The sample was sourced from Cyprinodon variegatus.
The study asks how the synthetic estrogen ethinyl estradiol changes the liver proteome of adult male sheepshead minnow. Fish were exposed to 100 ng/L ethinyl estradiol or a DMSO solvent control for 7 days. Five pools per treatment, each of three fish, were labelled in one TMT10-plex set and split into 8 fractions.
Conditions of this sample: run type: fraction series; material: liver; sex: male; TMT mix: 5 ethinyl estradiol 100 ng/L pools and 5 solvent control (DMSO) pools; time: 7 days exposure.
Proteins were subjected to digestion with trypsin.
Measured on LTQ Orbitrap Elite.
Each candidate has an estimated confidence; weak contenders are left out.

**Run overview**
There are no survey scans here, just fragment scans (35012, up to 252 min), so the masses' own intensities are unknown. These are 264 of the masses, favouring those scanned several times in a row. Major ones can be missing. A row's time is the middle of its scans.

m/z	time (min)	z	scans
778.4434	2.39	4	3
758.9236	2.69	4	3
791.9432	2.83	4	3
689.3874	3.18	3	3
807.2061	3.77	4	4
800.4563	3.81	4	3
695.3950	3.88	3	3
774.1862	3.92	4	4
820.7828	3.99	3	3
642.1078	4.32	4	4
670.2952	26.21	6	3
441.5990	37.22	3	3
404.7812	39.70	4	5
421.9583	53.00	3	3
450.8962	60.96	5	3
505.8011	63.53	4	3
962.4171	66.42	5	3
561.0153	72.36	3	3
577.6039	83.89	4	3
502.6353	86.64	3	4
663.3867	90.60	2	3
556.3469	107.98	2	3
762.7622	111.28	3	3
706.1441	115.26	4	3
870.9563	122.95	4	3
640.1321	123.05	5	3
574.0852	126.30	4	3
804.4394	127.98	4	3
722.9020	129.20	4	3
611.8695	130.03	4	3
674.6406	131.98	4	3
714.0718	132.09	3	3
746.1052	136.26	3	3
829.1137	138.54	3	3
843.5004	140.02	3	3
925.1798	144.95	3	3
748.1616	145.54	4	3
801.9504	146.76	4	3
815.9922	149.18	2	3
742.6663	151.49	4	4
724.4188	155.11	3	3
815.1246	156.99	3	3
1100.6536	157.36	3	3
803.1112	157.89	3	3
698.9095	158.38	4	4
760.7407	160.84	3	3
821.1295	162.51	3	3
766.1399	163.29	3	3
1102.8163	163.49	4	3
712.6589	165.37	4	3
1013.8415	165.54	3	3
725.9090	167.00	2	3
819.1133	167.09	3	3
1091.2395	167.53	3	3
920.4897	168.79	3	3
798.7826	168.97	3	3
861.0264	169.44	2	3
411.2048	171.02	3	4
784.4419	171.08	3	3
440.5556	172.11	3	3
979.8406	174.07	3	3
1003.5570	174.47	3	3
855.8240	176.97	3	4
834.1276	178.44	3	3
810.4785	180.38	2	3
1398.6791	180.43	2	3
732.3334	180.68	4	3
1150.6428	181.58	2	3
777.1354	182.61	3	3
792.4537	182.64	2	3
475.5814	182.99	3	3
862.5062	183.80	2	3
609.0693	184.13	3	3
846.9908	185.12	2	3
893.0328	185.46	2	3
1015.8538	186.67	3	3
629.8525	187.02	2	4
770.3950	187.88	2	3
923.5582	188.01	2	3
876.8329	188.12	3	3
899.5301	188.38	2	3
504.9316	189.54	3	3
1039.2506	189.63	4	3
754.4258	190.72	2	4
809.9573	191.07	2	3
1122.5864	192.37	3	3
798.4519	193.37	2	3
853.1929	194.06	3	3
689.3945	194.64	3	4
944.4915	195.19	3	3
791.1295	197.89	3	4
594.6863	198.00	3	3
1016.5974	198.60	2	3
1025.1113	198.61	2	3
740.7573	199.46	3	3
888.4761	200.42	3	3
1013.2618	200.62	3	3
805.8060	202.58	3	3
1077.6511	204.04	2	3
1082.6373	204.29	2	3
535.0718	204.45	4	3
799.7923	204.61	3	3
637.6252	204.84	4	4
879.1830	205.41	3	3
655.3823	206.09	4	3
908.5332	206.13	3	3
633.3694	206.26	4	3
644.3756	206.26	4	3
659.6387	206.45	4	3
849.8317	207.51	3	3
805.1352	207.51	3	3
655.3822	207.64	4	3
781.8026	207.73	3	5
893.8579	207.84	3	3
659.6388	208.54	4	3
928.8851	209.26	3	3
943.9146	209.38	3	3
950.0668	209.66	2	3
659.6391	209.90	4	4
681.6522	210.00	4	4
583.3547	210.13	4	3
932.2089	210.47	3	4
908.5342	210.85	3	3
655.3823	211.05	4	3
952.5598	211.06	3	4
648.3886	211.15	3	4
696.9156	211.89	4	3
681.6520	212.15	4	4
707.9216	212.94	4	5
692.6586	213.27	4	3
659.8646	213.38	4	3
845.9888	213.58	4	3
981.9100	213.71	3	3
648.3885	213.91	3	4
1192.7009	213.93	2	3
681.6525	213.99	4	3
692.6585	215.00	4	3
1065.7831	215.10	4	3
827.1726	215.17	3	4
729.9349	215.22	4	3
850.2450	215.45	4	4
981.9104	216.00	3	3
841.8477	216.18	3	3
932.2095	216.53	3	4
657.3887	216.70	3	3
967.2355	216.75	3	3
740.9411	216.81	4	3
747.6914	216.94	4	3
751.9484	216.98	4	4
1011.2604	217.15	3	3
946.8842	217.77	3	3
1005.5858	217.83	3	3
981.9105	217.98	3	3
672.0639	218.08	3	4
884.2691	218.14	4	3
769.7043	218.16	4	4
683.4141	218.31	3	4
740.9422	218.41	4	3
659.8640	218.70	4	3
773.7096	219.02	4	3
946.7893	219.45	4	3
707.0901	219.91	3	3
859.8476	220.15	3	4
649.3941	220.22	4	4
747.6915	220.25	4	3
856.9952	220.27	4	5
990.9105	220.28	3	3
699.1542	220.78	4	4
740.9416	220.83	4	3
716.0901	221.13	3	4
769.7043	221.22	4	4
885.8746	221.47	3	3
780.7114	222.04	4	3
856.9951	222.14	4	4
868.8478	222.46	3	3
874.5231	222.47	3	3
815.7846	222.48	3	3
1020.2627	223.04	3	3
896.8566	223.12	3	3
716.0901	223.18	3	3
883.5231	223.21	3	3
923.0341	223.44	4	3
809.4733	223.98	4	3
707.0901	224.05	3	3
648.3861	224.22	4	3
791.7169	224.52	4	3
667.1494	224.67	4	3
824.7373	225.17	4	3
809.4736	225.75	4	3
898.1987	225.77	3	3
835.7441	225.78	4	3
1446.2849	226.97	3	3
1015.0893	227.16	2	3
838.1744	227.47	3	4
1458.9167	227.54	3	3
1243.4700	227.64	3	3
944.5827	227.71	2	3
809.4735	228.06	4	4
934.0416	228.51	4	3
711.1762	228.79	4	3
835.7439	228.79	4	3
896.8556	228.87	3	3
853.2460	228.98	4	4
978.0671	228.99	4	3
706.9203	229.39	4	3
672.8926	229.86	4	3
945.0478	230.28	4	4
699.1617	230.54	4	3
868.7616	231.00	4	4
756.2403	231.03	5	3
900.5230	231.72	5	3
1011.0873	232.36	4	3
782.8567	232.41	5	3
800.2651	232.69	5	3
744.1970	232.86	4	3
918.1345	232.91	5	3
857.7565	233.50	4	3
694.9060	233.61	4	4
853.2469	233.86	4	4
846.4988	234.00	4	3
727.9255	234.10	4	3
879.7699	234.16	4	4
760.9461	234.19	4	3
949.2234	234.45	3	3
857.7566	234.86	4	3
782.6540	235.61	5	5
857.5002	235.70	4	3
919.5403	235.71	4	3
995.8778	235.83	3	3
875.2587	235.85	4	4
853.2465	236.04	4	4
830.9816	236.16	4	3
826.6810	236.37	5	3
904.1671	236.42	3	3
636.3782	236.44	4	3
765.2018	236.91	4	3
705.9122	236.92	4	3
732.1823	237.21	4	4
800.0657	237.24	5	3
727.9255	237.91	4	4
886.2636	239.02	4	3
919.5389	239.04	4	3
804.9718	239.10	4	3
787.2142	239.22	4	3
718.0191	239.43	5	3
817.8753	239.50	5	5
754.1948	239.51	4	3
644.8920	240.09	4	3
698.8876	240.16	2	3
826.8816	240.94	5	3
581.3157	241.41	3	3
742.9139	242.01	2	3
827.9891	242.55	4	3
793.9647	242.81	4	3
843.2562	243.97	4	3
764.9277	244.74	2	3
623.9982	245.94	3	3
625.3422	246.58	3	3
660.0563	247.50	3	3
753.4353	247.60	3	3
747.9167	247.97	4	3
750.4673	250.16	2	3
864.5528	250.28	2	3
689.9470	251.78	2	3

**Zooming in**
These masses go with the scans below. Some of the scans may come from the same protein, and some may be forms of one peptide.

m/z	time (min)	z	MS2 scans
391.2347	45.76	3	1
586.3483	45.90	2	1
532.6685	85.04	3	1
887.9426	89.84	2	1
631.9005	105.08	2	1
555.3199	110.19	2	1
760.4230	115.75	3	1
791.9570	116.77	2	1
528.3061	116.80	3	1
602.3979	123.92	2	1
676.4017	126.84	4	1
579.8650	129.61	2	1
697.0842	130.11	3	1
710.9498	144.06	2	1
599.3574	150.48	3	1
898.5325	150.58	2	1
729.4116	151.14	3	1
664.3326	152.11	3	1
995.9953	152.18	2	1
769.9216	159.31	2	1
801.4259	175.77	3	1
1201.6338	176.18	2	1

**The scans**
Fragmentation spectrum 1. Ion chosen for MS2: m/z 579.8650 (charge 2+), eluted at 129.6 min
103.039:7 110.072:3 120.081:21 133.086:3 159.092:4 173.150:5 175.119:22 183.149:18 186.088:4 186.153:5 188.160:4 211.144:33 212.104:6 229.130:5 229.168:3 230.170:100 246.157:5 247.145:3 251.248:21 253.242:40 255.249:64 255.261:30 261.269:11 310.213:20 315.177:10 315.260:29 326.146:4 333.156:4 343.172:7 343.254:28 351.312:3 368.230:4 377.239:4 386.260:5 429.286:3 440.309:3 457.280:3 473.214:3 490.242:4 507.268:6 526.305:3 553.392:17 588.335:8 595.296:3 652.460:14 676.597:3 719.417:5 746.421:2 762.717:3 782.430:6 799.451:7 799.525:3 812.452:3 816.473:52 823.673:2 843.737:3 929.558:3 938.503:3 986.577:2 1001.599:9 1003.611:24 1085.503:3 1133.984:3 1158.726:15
Fragment annotation:
175.119,y1 +R
246.157,y2 +A
507.268,y4 +FN
719.417,y6 +LV
816.473,y7 +P
343.254,b1 +(tmt)-L
440.309,b2 +P
553.392,b3 +L
652.460,b4 +V
799.525,b5 +F
229.130,y2-17
343.172,y3-17
490.242,y4-17
799.451,y7-17
315.260,a1
1158.726,p
310.213,PLV internal
333.156,FNA internal
457.280,PLVF internal
120.081,F immonium
230.170,intact tag
Peptide matches: {"(tmt)-LPLVFNAR": "99%"}
From: UDP-glucuronosyltransferase (A0A3Q2ED35)

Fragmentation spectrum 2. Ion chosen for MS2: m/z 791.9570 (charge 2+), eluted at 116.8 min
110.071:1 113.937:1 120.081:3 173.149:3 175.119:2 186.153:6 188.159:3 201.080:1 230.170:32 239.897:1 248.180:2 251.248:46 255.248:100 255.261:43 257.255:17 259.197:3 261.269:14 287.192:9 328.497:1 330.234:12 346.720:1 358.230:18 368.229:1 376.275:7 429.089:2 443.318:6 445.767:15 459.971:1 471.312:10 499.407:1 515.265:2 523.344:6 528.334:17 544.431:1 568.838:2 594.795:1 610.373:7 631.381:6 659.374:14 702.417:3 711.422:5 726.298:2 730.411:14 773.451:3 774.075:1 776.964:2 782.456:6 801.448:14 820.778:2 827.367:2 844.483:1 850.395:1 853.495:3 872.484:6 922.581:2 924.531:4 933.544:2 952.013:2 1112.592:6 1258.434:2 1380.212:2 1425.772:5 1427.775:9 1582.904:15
Fragment annotation:
376.275,y1 +K(tmt)
523.344,y2 +F
610.373,y3 +S
711.422,y4 +T
782.456,y5 +A
853.495,y6 +A
924.531,y7 +A
1112.592,y9 +GM
287.192,b1 +(tmt)-G
358.230,b2 +A
471.312,b3 +L
528.334,b4 +G
659.374,b5 +M
730.411,b6 +A
801.448,b7 +A
872.484,b8 +A
259.197,a1
330.234,a2
443.318,a3
631.381,a5
702.417,a6
773.451,a7
1582.904,p
120.081,F immonium
230.170,intact tag
Peptide matches: {"(tmt)-GALGMAAATSFK(tmt)": "99%"}
From: Bifunctional purine biosynthesis protein ATIC (A0A3Q2CR96)

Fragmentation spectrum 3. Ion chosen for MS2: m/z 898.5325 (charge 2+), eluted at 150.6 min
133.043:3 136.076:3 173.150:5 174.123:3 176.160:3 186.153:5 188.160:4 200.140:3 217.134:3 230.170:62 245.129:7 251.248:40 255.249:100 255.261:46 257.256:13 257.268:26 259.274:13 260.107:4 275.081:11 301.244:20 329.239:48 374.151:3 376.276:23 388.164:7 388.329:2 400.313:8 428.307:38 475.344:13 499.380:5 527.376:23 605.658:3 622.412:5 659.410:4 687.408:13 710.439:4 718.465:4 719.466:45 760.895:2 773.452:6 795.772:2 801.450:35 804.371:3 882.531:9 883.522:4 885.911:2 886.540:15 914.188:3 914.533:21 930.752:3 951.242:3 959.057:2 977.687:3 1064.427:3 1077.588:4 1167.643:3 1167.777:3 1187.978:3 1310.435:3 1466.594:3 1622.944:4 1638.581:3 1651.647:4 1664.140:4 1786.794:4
Fragment annotation:
376.276,y1 +K(tmt)
475.344,y2 +V
622.412,y3 +F
719.466,y4 +P
882.531,y5 +Y
329.239,b1 +(tmt)-V
428.307,b2 +V
527.376,b3 +V
687.408,b4 +C(cam)
801.450,b5 +N
914.533,b6 +L
1077.588,b7 +Y
301.244,a1
400.313,a2
499.380,a3
659.410,a4
773.452,a5
886.540,a6
217.134,PF-28 internal
245.129,PF internal
260.107,VC(cam) internal
275.081,C(cam)N internal
374.151,VC(cam)N internal
388.164,C(cam)NL internal
133.043,C(cam) immonium
136.076,Y immonium
230.170,intact tag
Peptide matches: {"(tmt)-VVVC(cam)NLYPFVK(tmt)": "99%"}
From: Bifunctional purine biosynthesis protein ATIC (A0A3Q2CR96)

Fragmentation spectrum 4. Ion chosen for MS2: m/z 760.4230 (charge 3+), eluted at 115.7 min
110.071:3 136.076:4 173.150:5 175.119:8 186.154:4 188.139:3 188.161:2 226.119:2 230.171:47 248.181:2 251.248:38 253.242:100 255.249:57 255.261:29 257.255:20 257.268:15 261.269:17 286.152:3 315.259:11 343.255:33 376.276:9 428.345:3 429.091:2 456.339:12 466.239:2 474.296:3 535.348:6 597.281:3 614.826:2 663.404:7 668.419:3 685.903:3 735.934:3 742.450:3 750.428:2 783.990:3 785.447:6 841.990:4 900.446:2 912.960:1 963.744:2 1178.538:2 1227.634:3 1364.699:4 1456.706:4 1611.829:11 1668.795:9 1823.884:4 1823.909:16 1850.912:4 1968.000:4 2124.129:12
Fragment annotation:
175.119,y1 +R
466.239,y3 +YQ
597.281,y4 +M
1611.829,y11
1823.909,y13 +PD
343.255,b1 +(tmt)-L
456.339,b2 +I
668.419,b4 +PD
685.903,b8(2+)
785.447,b10(2+) +QA
841.990,b11(2+) +L
286.152,y2-17
315.259,a1
428.345,a2
136.076,Y immonium
230.171,intact tag
Peptide matches: {"(tmt)-LIPDSK(tmt)EEQALMYQR": "99%"}
From: Glutathione S-transferase rho (A0A3Q2D2X7)

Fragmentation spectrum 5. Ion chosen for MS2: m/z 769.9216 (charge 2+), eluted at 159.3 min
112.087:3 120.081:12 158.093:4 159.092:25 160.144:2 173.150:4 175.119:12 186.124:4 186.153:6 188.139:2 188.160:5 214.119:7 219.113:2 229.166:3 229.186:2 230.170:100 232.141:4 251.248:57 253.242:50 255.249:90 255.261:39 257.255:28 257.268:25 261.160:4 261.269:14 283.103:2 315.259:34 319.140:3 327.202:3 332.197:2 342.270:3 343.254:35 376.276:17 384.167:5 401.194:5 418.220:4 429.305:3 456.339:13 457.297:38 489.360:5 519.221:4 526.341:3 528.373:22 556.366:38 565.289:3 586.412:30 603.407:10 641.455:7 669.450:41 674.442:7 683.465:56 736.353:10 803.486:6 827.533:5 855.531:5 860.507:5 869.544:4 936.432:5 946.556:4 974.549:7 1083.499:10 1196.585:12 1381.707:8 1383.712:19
Fragment annotation:
175.119,y1 +R
232.141,y2 +G
418.220,y3 +W
565.289,y4 +F
736.353,y6 +GN
936.432,y8 +AE
1083.499,y9 +F
1196.585,y10 +I
343.254,b1 +(tmt)-I
456.339,b2 +I
603.407,b3 +F
674.442,b4 +A
803.486,b5 +E
860.507,b6 +G
974.549,b7 +N
158.093,y1-17
401.194,y3-17
315.259,a1
946.556,a7
319.140,GNF internal
332.197,IFA internal
112.087,R-17 immonium
120.081,F immonium
159.092,W immonium
230.170,intact tag
Peptide matches: {"(tmt)-IIFAEGNFWGR": "99%"}
From: Ornithine aminotransferase (A0A3Q2EC45)
Probable co-eluting peptide: (tmt)-INVLWPPLK(tmt)/2 at m/z 769.50, with y1 376.276, b2 457.297, y2 489.360, b3 556.366, y3 586.412, b4 669.450, y4 683.465, b5 855.531, y5 869.544

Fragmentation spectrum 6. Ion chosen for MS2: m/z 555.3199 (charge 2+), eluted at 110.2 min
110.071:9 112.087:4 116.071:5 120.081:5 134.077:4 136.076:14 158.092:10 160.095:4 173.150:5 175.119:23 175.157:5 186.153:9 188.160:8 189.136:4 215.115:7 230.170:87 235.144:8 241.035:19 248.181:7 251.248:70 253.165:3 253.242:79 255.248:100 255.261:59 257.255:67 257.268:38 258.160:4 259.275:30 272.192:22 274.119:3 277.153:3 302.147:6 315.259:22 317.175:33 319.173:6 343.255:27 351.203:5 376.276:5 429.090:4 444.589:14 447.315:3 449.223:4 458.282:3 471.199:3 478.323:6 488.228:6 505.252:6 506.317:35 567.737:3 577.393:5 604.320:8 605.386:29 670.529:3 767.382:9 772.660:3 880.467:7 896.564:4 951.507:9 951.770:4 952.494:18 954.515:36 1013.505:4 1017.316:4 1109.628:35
Fragment annotation:
175.119,y1 +R
319.173,y3 +SG
505.252,y4 +W
604.320,y5 +V
767.382,y6 +Y
343.255,b1 +(tmt)-L
506.317,b2 +Y
605.386,b3 +V
158.092,y1-17
215.115,y2-17
302.147,y3-17
488.228,y4-17
315.259,a1
478.323,a2
577.393,a3
1109.628,p
112.087,R-17 immonium
136.076,Y immonium
230.170,intact tag
Peptide matches: {"(tmt)-LYVWSGR": "95%"}
From: Host cell factor 1 (A0A3Q2DMP7)

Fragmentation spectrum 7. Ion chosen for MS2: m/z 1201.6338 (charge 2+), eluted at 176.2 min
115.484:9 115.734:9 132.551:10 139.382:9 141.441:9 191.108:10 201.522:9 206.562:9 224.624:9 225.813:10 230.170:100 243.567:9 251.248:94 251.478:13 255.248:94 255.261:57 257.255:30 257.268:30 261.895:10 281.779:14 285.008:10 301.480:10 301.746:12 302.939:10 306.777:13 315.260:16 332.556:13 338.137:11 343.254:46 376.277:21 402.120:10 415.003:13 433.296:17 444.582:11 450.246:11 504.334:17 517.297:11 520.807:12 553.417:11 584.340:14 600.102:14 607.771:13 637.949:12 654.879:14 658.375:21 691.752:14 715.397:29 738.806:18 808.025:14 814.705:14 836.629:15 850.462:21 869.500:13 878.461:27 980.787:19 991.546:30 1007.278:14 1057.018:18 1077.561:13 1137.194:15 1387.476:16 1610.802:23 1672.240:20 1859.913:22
Fragment annotation:
376.277,y1 +K(tmt)
433.296,y2 +G
504.334,y3 +A
343.254,b1 +(tmt)-L
658.375,b3 +WE
715.397,b4 +G
878.461,b5 +Y
991.546,b6 +L
315.260,a1
850.462,a5
230.170,intact tag
Peptide matches: {"(tmt)-LWEGYLFNMGSGSNLAGK(tmt)": "90%"}
From: Glutathione S-transferase rho (A0A3Q2D2X7)

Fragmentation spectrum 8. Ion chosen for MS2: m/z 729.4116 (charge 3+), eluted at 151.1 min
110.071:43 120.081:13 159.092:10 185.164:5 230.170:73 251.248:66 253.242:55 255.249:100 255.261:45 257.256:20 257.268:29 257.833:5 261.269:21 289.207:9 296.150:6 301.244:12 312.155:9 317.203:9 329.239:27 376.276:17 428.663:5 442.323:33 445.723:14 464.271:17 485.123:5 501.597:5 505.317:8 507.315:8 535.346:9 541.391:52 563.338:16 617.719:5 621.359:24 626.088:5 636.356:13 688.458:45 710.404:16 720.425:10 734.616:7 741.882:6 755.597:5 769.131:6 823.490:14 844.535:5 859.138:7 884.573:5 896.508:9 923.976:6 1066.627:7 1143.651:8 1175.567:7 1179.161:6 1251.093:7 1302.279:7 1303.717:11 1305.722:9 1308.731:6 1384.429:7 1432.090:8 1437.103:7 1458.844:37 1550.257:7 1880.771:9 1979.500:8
Fragment annotation:
376.276,y1 +K(tmt)
507.315,y2 +M
621.359,y3 +N
720.425,y4 +V
329.239,b1 +(tmt)-V
442.323,b2 +L
541.391,b3 +V
688.458,b4 +F
884.573,b6 +PV
1143.651,b9 +DGS
301.244,a1
312.155,PVD internal
110.071,H immonium
120.081,F immonium
159.092,W immonium
230.170,intact tag
Peptide matches: {"(tmt)-VLVFPVDGSHWVNMK(tmt)": "99%"}
From: UDP-glucuronosyltransferase (A0A3Q2ED35)

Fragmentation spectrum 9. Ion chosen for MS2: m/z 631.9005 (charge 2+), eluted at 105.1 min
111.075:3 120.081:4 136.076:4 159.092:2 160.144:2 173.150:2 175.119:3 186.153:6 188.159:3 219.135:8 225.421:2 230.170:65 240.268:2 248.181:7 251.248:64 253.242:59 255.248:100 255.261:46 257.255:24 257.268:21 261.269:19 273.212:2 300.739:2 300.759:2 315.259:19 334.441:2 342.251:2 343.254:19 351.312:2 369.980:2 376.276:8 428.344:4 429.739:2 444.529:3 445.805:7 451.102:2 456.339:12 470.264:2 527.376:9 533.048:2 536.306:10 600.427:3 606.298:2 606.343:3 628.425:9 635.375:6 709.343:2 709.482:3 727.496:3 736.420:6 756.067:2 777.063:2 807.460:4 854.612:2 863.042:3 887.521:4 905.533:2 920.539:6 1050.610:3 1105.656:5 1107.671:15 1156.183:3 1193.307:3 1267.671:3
Fragment annotation:
376.276,y1 +K(tmt)
536.306,y2 +C(cam)
635.375,y3 +V
736.420,y4 +T
807.460,y5 +A
920.539,y6 +L
343.254,b1 +(tmt)-L
456.339,b2 +L
527.376,b3 +A
628.425,b4 +T
727.496,b5 +V
887.521,b6 +C(cam)
709.482,b5-18
315.259,a1
428.344,a2
600.427,a4
230.170,intact tag
Peptide matches: {"(tmt)-LLATVC(cam)K(tmt)": "99%"}
From: Coronin (A0A3Q2FRE5)

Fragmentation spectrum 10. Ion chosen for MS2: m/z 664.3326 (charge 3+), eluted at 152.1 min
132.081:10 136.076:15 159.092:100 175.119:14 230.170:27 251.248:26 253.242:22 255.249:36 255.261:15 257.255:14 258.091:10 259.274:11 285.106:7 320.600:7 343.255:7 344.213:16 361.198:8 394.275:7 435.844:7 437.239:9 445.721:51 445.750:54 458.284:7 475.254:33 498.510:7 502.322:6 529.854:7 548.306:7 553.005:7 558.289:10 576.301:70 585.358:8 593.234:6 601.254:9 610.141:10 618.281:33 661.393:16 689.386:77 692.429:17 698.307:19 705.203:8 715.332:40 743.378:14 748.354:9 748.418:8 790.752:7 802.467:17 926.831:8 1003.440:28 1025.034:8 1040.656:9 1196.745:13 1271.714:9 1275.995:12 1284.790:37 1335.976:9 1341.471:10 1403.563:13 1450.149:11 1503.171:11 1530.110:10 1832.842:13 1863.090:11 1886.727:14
Fragment annotation:
175.119,y1 +R
361.198,y2 +W
618.281,y4 +PC(cam)
715.332,y5 +P
1003.440,y9
344.213,b1 +(tmt)-N
475.254,b2 +M
576.301,b3 +T
689.386,b4 +L
802.467,b5 +L
601.254,y4-17
698.307,y5-17
558.289,b3-18
548.306,a3
661.393,a4
258.091,PC(cam) internal
159.092,W immonium
230.170,intact tag
Peptide matches: {"(tmt)-NMTLLWGSGSPPC(cam)WR": "99%"}
From: Glutathione S-transferase rho (A0A3Q2D2X7)

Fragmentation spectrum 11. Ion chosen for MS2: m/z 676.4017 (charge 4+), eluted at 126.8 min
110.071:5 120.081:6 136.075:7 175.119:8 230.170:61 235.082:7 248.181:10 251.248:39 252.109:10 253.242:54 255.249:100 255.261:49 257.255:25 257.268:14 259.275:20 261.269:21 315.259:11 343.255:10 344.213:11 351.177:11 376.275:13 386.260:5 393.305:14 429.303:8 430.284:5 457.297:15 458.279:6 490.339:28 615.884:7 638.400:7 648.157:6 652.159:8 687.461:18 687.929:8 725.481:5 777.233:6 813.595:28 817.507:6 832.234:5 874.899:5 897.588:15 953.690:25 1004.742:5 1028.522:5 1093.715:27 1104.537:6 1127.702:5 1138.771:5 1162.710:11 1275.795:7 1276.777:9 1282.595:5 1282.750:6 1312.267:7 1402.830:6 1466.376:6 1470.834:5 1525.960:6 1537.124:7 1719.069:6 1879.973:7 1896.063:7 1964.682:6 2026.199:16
Fragment annotation: none
Peptide matches: unknown

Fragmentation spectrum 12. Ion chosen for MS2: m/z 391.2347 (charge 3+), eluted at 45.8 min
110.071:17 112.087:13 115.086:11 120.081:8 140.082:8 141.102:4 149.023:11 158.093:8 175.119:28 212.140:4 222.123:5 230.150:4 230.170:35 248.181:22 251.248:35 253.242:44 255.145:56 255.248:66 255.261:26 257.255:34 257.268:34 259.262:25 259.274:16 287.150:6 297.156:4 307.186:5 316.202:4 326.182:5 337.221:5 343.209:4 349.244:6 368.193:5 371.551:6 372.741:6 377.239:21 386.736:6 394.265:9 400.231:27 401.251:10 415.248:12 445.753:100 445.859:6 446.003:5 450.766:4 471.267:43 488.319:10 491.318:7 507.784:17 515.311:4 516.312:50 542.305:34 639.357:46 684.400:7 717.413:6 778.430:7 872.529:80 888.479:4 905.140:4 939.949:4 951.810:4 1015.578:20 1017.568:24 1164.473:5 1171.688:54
Fragment annotation:
175.119,y1 +R
343.209,y3 +AP
400.231,y4 +G
471.267,y5 +A
542.305,y6 +A
639.357,y7 +P
377.239,b1 +(tmt)-F
386.736,b5(2+)
415.248,b6(2+) +G
450.766,b7(2+) +A
158.093,y1-17
255.145,y2-17
326.182,y3-17
778.430,y8-17
516.312,b2-17
307.186,b3-17(2+)
684.400,b4-17
349.244,a1
1171.688,p
297.156,PAAG internal
368.193,PAAGA internal
112.087,R-17 immonium
120.081,F immonium
230.170,intact tag
Peptide matches: {"(tmt)-FRPAAGAPR": "99%"}
From: 40S ribosomal protein S26 (A0A3Q2C6W4)

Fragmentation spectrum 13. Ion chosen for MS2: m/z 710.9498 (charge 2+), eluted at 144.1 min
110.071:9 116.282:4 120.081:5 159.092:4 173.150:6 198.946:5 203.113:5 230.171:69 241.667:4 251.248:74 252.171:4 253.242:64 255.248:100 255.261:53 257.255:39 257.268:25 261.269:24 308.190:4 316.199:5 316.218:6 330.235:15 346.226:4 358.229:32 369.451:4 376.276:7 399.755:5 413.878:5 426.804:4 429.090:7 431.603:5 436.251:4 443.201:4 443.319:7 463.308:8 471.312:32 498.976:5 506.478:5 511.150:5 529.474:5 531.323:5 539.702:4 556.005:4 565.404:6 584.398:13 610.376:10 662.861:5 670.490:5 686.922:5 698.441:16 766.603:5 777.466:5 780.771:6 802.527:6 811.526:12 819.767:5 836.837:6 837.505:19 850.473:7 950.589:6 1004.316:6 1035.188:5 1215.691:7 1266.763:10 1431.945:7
Fragment annotation:
376.276,y1 +K(tmt)
463.308,y2 +S
610.376,y3 +F
837.505,y5 +NL
950.589,y6 +I
358.229,b1 +(tmt)-Q
471.312,b2 +L
584.398,b3 +I
698.441,b4 +N
811.526,b5 +L
330.235,a1
443.319,a2
120.081,F immonium
230.171,intact tag
Peptide matches: {"(tmt)-QLINLFSK(tmt)": "95%"}
From: Sulfhydryl oxidase (A0A3Q2G7A8)

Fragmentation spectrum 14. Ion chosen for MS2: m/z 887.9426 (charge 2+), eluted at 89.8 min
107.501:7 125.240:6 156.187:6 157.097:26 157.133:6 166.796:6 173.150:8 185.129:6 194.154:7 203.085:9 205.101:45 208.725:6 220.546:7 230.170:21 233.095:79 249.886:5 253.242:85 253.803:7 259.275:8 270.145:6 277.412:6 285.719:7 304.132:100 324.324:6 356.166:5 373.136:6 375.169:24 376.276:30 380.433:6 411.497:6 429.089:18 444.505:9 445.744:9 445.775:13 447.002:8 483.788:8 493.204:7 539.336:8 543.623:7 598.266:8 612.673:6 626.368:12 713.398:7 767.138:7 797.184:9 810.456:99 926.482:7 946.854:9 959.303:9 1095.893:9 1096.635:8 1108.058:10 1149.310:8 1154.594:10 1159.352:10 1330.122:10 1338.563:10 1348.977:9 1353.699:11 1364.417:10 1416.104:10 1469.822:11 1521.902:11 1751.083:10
Fragment annotation:
376.276,y1 +K(tmt)
539.336,y2 +Y
626.368,y3 +S
713.398,y4 +S
810.456,y5 +P
233.095,b2 +TM
304.132,b3 +A
375.169,b4 +A
205.101,a2
157.133,AI-28 internal
185.129,AI internal
203.085,MA internal
230.170,intact tag
Peptide matches: {"TMAAISSSTDPSSYK(tmt)": "99%"}
From: Ornithine aminotransferase (A0A3Q2EC45)

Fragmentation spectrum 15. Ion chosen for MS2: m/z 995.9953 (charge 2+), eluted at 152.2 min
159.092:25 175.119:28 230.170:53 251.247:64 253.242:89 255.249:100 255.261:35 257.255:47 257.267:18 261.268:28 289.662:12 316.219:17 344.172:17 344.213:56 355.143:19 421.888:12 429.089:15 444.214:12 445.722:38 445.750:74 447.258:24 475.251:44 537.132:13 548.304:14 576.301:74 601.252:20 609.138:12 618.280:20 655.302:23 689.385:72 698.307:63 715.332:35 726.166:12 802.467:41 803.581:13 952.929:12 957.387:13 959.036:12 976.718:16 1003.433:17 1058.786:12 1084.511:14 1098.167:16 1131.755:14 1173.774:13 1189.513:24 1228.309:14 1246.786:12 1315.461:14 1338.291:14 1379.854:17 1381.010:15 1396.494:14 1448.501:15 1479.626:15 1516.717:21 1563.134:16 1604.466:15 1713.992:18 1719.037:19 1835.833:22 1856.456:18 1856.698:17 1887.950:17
The same neutral mass as scan 10, at another charge and at about the same time. The peaks in common include that scan's b2, b3, b4, b5, y1, y4, y5 and y9.
Fragment annotation:
175.119,y1 +R
618.280,y4 +PC(cam)W
715.332,y5 +P
1003.433,y9
1189.513,y10 +W
1516.717,y13 +TLL
344.213,b1 +(tmt)-N
475.251,b2 +M
576.301,b3 +T
689.385,b4 +L
802.467,b5 +L
344.172,y2-17
601.252,y4-17
698.307,y5-17
316.219,a1
447.258,a2
548.304,a3
355.143,PPC(cam) internal
159.092,W immonium
230.170,intact tag
Peptide matches: {"(tmt)-NMTLLWGSGSPPC(cam)WR": "99%"}
From: Glutathione S-transferase rho (A0A3Q2D2X7)

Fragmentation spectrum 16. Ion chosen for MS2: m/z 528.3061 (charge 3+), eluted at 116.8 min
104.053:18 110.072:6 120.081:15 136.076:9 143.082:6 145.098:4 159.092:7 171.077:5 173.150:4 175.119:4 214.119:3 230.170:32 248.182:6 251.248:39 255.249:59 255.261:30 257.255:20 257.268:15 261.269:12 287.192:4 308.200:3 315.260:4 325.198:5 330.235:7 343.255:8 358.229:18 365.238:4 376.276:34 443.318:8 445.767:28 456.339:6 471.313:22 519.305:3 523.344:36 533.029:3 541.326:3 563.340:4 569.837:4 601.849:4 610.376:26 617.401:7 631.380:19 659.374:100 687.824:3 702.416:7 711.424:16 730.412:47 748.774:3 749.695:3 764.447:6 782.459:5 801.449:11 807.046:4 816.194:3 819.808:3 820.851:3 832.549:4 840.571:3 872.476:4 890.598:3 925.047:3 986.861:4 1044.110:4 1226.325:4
The same neutral mass as scan 2, at another charge and at about the same time. Shared peaks include scan 2's b5, b6, b7, y1, y2, y3, y4 and y5.
Fragment annotation:
376.276,y1 +K(tmt)
523.344,y2 +F
610.376,y3 +S
711.424,y4 +T
782.459,y5 +A
287.192,b1 +(tmt)-G
358.229,b2 +A
471.313,b3 +L
659.374,b5 +GM
730.412,b6 +A
801.449,b7 +A
764.447,y5-18
330.235,a2
443.318,a3
631.380,a5
702.416,a6
143.082,AA internal
214.119,AAA internal
104.053,M immonium
120.081,F immonium
230.170,intact tag
Peptide matches: {"(tmt)-GALGMAAATSFK(tmt)": "99%"}
From: Bifunctional purine biosynthesis protein ATIC (A0A3Q2CR96)

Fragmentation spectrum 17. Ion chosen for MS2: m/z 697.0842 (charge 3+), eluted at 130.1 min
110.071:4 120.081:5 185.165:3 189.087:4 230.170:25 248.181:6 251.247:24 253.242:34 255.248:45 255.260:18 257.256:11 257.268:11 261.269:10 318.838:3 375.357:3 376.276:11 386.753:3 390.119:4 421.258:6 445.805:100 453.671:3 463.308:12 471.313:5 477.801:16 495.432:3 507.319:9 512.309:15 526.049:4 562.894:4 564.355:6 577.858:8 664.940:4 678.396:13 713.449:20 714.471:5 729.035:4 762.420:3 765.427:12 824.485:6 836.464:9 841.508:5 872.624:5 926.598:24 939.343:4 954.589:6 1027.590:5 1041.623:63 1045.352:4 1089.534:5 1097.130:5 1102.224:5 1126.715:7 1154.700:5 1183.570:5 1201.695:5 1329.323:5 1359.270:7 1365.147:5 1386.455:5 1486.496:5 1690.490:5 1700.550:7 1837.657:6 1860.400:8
Fragment annotation:
376.276,y1 +K(tmt)
463.308,y2 +S
564.355,y3 +T
678.396,y5 +GG
765.427,y6 +S
836.464,y7 +A
713.449,b4
841.508,b6 +AG
421.258,b6(2+)
954.589,b7 +L
477.801,b7(2+)
1041.623,b8 +S
1154.700,b9 +L
577.858,b9(2+)
824.485,b6-17
512.309,b8-18(2+)
926.598,a7
1126.715,a9
230.170,intact tag
Peptide matches: {"(tmt)-RLVDAGLSLVASGGTSK(tmt)": "99%"}
From: Bifunctional purine biosynthesis protein ATIC (A0A3Q2CR96)

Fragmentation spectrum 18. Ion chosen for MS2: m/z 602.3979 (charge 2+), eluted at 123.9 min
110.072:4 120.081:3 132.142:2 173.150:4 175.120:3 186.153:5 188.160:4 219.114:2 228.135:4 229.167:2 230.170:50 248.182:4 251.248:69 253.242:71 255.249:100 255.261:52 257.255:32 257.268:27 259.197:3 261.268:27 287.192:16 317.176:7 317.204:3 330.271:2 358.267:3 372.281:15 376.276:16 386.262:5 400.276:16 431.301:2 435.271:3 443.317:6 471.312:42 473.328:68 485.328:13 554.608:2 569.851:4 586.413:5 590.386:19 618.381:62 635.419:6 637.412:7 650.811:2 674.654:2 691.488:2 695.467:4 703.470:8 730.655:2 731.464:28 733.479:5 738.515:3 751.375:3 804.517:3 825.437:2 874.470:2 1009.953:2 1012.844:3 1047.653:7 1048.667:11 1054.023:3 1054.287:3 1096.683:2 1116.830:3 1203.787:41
Fragment annotation:
376.276,y1 +K(tmt)
473.328,y2 +P
586.413,y3 +L
733.479,y4 +F
804.517,y5 +A
287.192,b1 +(tmt)-G
400.276,b2 +L
471.312,b3 +A
618.381,b4 +F
731.464,b5 +L
358.267,y1-18
259.197,a1
372.281,a2
443.317,a3
590.386,a4
703.470,a5
1203.787,p
120.081,F immonium
230.170,intact tag
Peptide matches: {"(tmt)-GLAFLPK(tmt)": "99%"}
From: Coronin (A0A3Q2FRE5)

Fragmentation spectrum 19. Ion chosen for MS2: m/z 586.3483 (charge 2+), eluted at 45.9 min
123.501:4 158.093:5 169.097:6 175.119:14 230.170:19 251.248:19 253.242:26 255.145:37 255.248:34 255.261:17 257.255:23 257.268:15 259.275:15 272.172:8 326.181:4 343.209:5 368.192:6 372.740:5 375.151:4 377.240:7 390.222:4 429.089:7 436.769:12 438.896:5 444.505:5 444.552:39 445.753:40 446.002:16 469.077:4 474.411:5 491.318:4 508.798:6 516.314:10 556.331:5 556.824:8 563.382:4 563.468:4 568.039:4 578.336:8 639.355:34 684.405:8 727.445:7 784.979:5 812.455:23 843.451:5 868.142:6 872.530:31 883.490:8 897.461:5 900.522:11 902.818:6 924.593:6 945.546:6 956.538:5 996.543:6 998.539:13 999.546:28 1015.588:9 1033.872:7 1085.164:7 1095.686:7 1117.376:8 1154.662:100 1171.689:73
The same neutral mass as scan 12, in a different charge state and at about the same time. Recurring here: scan 12's b1, y1, y3 and y7.
Fragment annotation:
175.119,y1 +R
272.172,y2 +P
343.209,y3 +A
639.355,y7
377.240,b1 +(tmt)-F
900.522,b7
158.093,y1-17
255.145,y2-17
326.181,y3-17
516.314,b2-17
684.405,b4-17
812.455,b6-17
883.490,b7-17
872.530,a7
1171.689,p
230.170,intact tag
Peptide matches: {"(tmt)-FRPAAGAPR": "99%"}
From: 40S ribosomal protein S26 (A0A3Q2C6W4)

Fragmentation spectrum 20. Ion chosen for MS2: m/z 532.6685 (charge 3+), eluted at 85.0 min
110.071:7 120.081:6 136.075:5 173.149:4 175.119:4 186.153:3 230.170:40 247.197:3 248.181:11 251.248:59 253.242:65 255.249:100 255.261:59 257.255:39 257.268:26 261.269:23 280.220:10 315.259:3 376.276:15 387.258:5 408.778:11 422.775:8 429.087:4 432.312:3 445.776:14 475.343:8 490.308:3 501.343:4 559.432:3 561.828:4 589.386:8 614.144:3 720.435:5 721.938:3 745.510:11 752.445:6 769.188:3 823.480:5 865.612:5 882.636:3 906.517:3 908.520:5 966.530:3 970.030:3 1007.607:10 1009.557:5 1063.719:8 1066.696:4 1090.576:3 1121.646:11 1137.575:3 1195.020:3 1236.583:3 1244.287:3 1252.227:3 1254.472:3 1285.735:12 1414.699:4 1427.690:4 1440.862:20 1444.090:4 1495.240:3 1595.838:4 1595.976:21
Fragment annotation:
376.276,y1 +K(tmt)
475.343,y2 +V
589.386,y3 +N
752.445,y4 +Y
823.480,y5 +A
1009.557,y6 +W
387.258,b2(2+) +(tmt)-K(tmt)W
422.775,b3(2+) +A
1007.607,b4 +Y
1121.646,b5 +N
559.432,a1
745.510,a2
1595.976,p
136.075,Y immonium
230.170,intact tag
Peptide matches: {"(tmt)-K(tmt)WAYNVK(tmt)": "90%"}
From: Ornithine aminotransferase (A0A3Q2EC45)

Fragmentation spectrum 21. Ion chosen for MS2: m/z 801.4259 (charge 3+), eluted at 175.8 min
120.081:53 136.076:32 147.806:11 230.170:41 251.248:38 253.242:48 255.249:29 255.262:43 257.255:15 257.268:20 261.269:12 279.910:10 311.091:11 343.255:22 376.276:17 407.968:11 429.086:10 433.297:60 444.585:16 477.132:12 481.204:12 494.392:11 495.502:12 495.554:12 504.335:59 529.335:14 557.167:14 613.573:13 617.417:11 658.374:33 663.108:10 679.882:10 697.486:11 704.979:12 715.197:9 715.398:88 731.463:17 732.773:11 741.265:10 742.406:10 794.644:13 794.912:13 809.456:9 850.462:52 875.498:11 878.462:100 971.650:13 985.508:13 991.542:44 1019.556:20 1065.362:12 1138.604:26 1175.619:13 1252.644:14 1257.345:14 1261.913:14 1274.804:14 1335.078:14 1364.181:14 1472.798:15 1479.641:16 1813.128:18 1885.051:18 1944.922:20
The same neutral mass as scan 7, in a different charge state and at about the same time. The peaks in common include scan 7's b1, b3, b4, b5, b6, y1, y2 and y3.
Fragment annotation:
376.276,y1 +K(tmt)
433.297,y2 +G
504.335,y3 +A
617.417,y4 +L
731.463,y5 +N
1019.556,y9
343.255,b1 +(tmt)-L
529.335,b2 +W
658.374,b3 +E
715.398,b4 +G
878.462,b5 +Y
991.542,b6 +L
1138.604,b7 +F
1252.644,b8 +N
850.462,a5
120.081,F immonium
136.076,Y immonium
230.170,intact tag
Peptide matches: {"(tmt)-LWEGYLFNMGSGSNLAGK(tmt)": "99%"}
From: Glutathione S-transferase rho (A0A3Q2D2X7)

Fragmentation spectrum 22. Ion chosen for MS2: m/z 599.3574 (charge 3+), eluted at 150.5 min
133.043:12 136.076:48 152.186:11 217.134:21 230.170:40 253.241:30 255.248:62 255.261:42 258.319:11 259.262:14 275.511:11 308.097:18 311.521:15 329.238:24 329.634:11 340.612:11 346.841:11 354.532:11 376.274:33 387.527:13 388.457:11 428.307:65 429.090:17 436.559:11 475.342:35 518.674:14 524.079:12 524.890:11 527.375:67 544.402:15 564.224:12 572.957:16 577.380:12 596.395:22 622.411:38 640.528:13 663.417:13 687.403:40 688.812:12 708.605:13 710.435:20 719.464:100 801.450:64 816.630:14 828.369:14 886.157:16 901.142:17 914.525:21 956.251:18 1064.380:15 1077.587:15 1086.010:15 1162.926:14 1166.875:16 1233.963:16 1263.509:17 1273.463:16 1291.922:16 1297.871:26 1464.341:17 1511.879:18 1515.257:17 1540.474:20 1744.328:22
The same neutral mass as scan 3, in a different charge state and at about the same time. The peaks in common include that scan's b4, b5, b6, b7, y1, y2, y3 and y4.
Fragment annotation:
376.274,y1 +K(tmt)
475.342,y2 +V
622.411,y3 +F
719.464,y4 +P
329.238,b1 +(tmt)-V
428.307,b2 +V
527.375,b3 +V
687.403,b4 +C(cam)
801.450,b5 +N
914.525,b6 +L
1077.587,b7 +Y
133.043,C(cam) immonium
136.076,Y immonium
230.170,intact tag
Peptide matches: {"(tmt)-VVVC(cam)NLYPFVK(tmt)": "99%"}
From: Bifunctional purine biosynthesis protein ATIC (A0A3Q2CR96)

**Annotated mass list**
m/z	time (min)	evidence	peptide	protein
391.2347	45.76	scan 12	(tmt)-FRPAAGAPR	40S ribosomal protein S26 (A0A3Q2C6W4)
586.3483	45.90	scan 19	(tmt)-FRPAAGAPR	40S ribosomal protein S26 (A0A3Q2C6W4)
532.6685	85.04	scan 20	(tmt)-K(tmt)WAYNVK(tmt)	Ornithine aminotransferase (A0A3Q2EC45)
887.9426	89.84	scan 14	TMAAISSSTDPSSYK(tmt)	Ornithine aminotransferase (A0A3Q2EC45)
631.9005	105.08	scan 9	(tmt)-LLATVC(cam)K(tmt)	Coronin (A0A3Q2FRE5)
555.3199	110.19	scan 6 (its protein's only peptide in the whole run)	(tmt)-LYVWSGR	Host cell factor 1 (A0A3Q2DMP7) (rests on one peptide)
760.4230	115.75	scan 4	(tmt)-LIPDSK(tmt)EEQALMYQR	Glutathione S-transferase rho (A0A3Q2D2X7)
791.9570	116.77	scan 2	(tmt)-GALGMAAATSFK(tmt)	Bifunctional purine biosynthesis protein ATIC (A0A3Q2CR96)
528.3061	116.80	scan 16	(tmt)-GALGMAAATSFK(tmt)	Bifunctional purine biosynthesis protein ATIC (A0A3Q2CR96)
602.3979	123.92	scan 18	(tmt)-GLAFLPK(tmt)	Coronin (A0A3Q2FRE5)
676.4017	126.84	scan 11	no label	-
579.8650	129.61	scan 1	(tmt)-LPLVFNAR	UDP-glucuronosyltransferase (A0A3Q2ED35)
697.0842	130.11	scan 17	(tmt)-RLVDAGLSLVASGGTSK(tmt)	Bifunctional purine biosynthesis protein ATIC (A0A3Q2CR96)
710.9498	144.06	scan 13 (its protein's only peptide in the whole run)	(tmt)-QLINLFSK(tmt)	Sulfhydryl oxidase (A0A3Q2G7A8) (rests on one peptide)
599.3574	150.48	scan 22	(tmt)-VVVC(cam)NLYPFVK(tmt)	Bifunctional purine biosynthesis protein ATIC (A0A3Q2CR96)
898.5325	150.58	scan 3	(tmt)-VVVC(cam)NLYPFVK(tmt)	Bifunctional purine biosynthesis protein ATIC (A0A3Q2CR96)
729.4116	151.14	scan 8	(tmt)-VLVFPVDGSHWVNMK(tmt)	UDP-glucuronosyltransferase (A0A3Q2ED35)
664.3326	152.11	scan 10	(tmt)-NMTLLWGSGSPPC(cam)WR	Glutathione S-transferase rho (A0A3Q2D2X7)
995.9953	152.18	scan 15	(tmt)-NMTLLWGSGSPPC(cam)WR	Glutathione S-transferase rho (A0A3Q2D2X7)
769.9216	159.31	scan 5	(tmt)-IIFAEGNFWGR	Ornithine aminotransferase (A0A3Q2EC45)
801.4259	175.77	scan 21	(tmt)-LWEGYLFNMGSGSNLAGK(tmt)	Glutathione S-transferase rho (A0A3Q2D2X7)
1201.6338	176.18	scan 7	(tmt)-LWEGYLFNMGSGSNLAGK(tmt)	Glutathione S-transferase rho (A0A3Q2D2X7)

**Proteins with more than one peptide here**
- Scans 1 and 8: 2 peptides of UDP-glucuronosyltransferase (A0A3Q2ED35). These scans cover residues 19-33 and 161-168 of its 520 residues.
- Scans 2, 3, 16, 17 and 22: 3 peptides of Bifunctional purine biosynthesis protein ATIC (A0A3Q2CR96). These scans cover residues 23-39, 98-108 and 255-266 of its 591 residues.
- Scans 4, 7, 10, 15 and 21: 3 peptides of Glutathione S-transferase rho (A0A3Q2D2X7). These scans cover residues 4-18, 88-102 and 146-163 of its 226 residues.
- Scans 5, 14 and 20: 3 peptides of Ornithine aminotransferase (A0A3Q2EC45). These scans cover residues 152-158 and 167-192 of its 436 residues.
- Scans 9 and 18: 2 peptides of Coronin (A0A3Q2FRE5). These scans cover residues 648-654 and 778-784 of its 952 residues.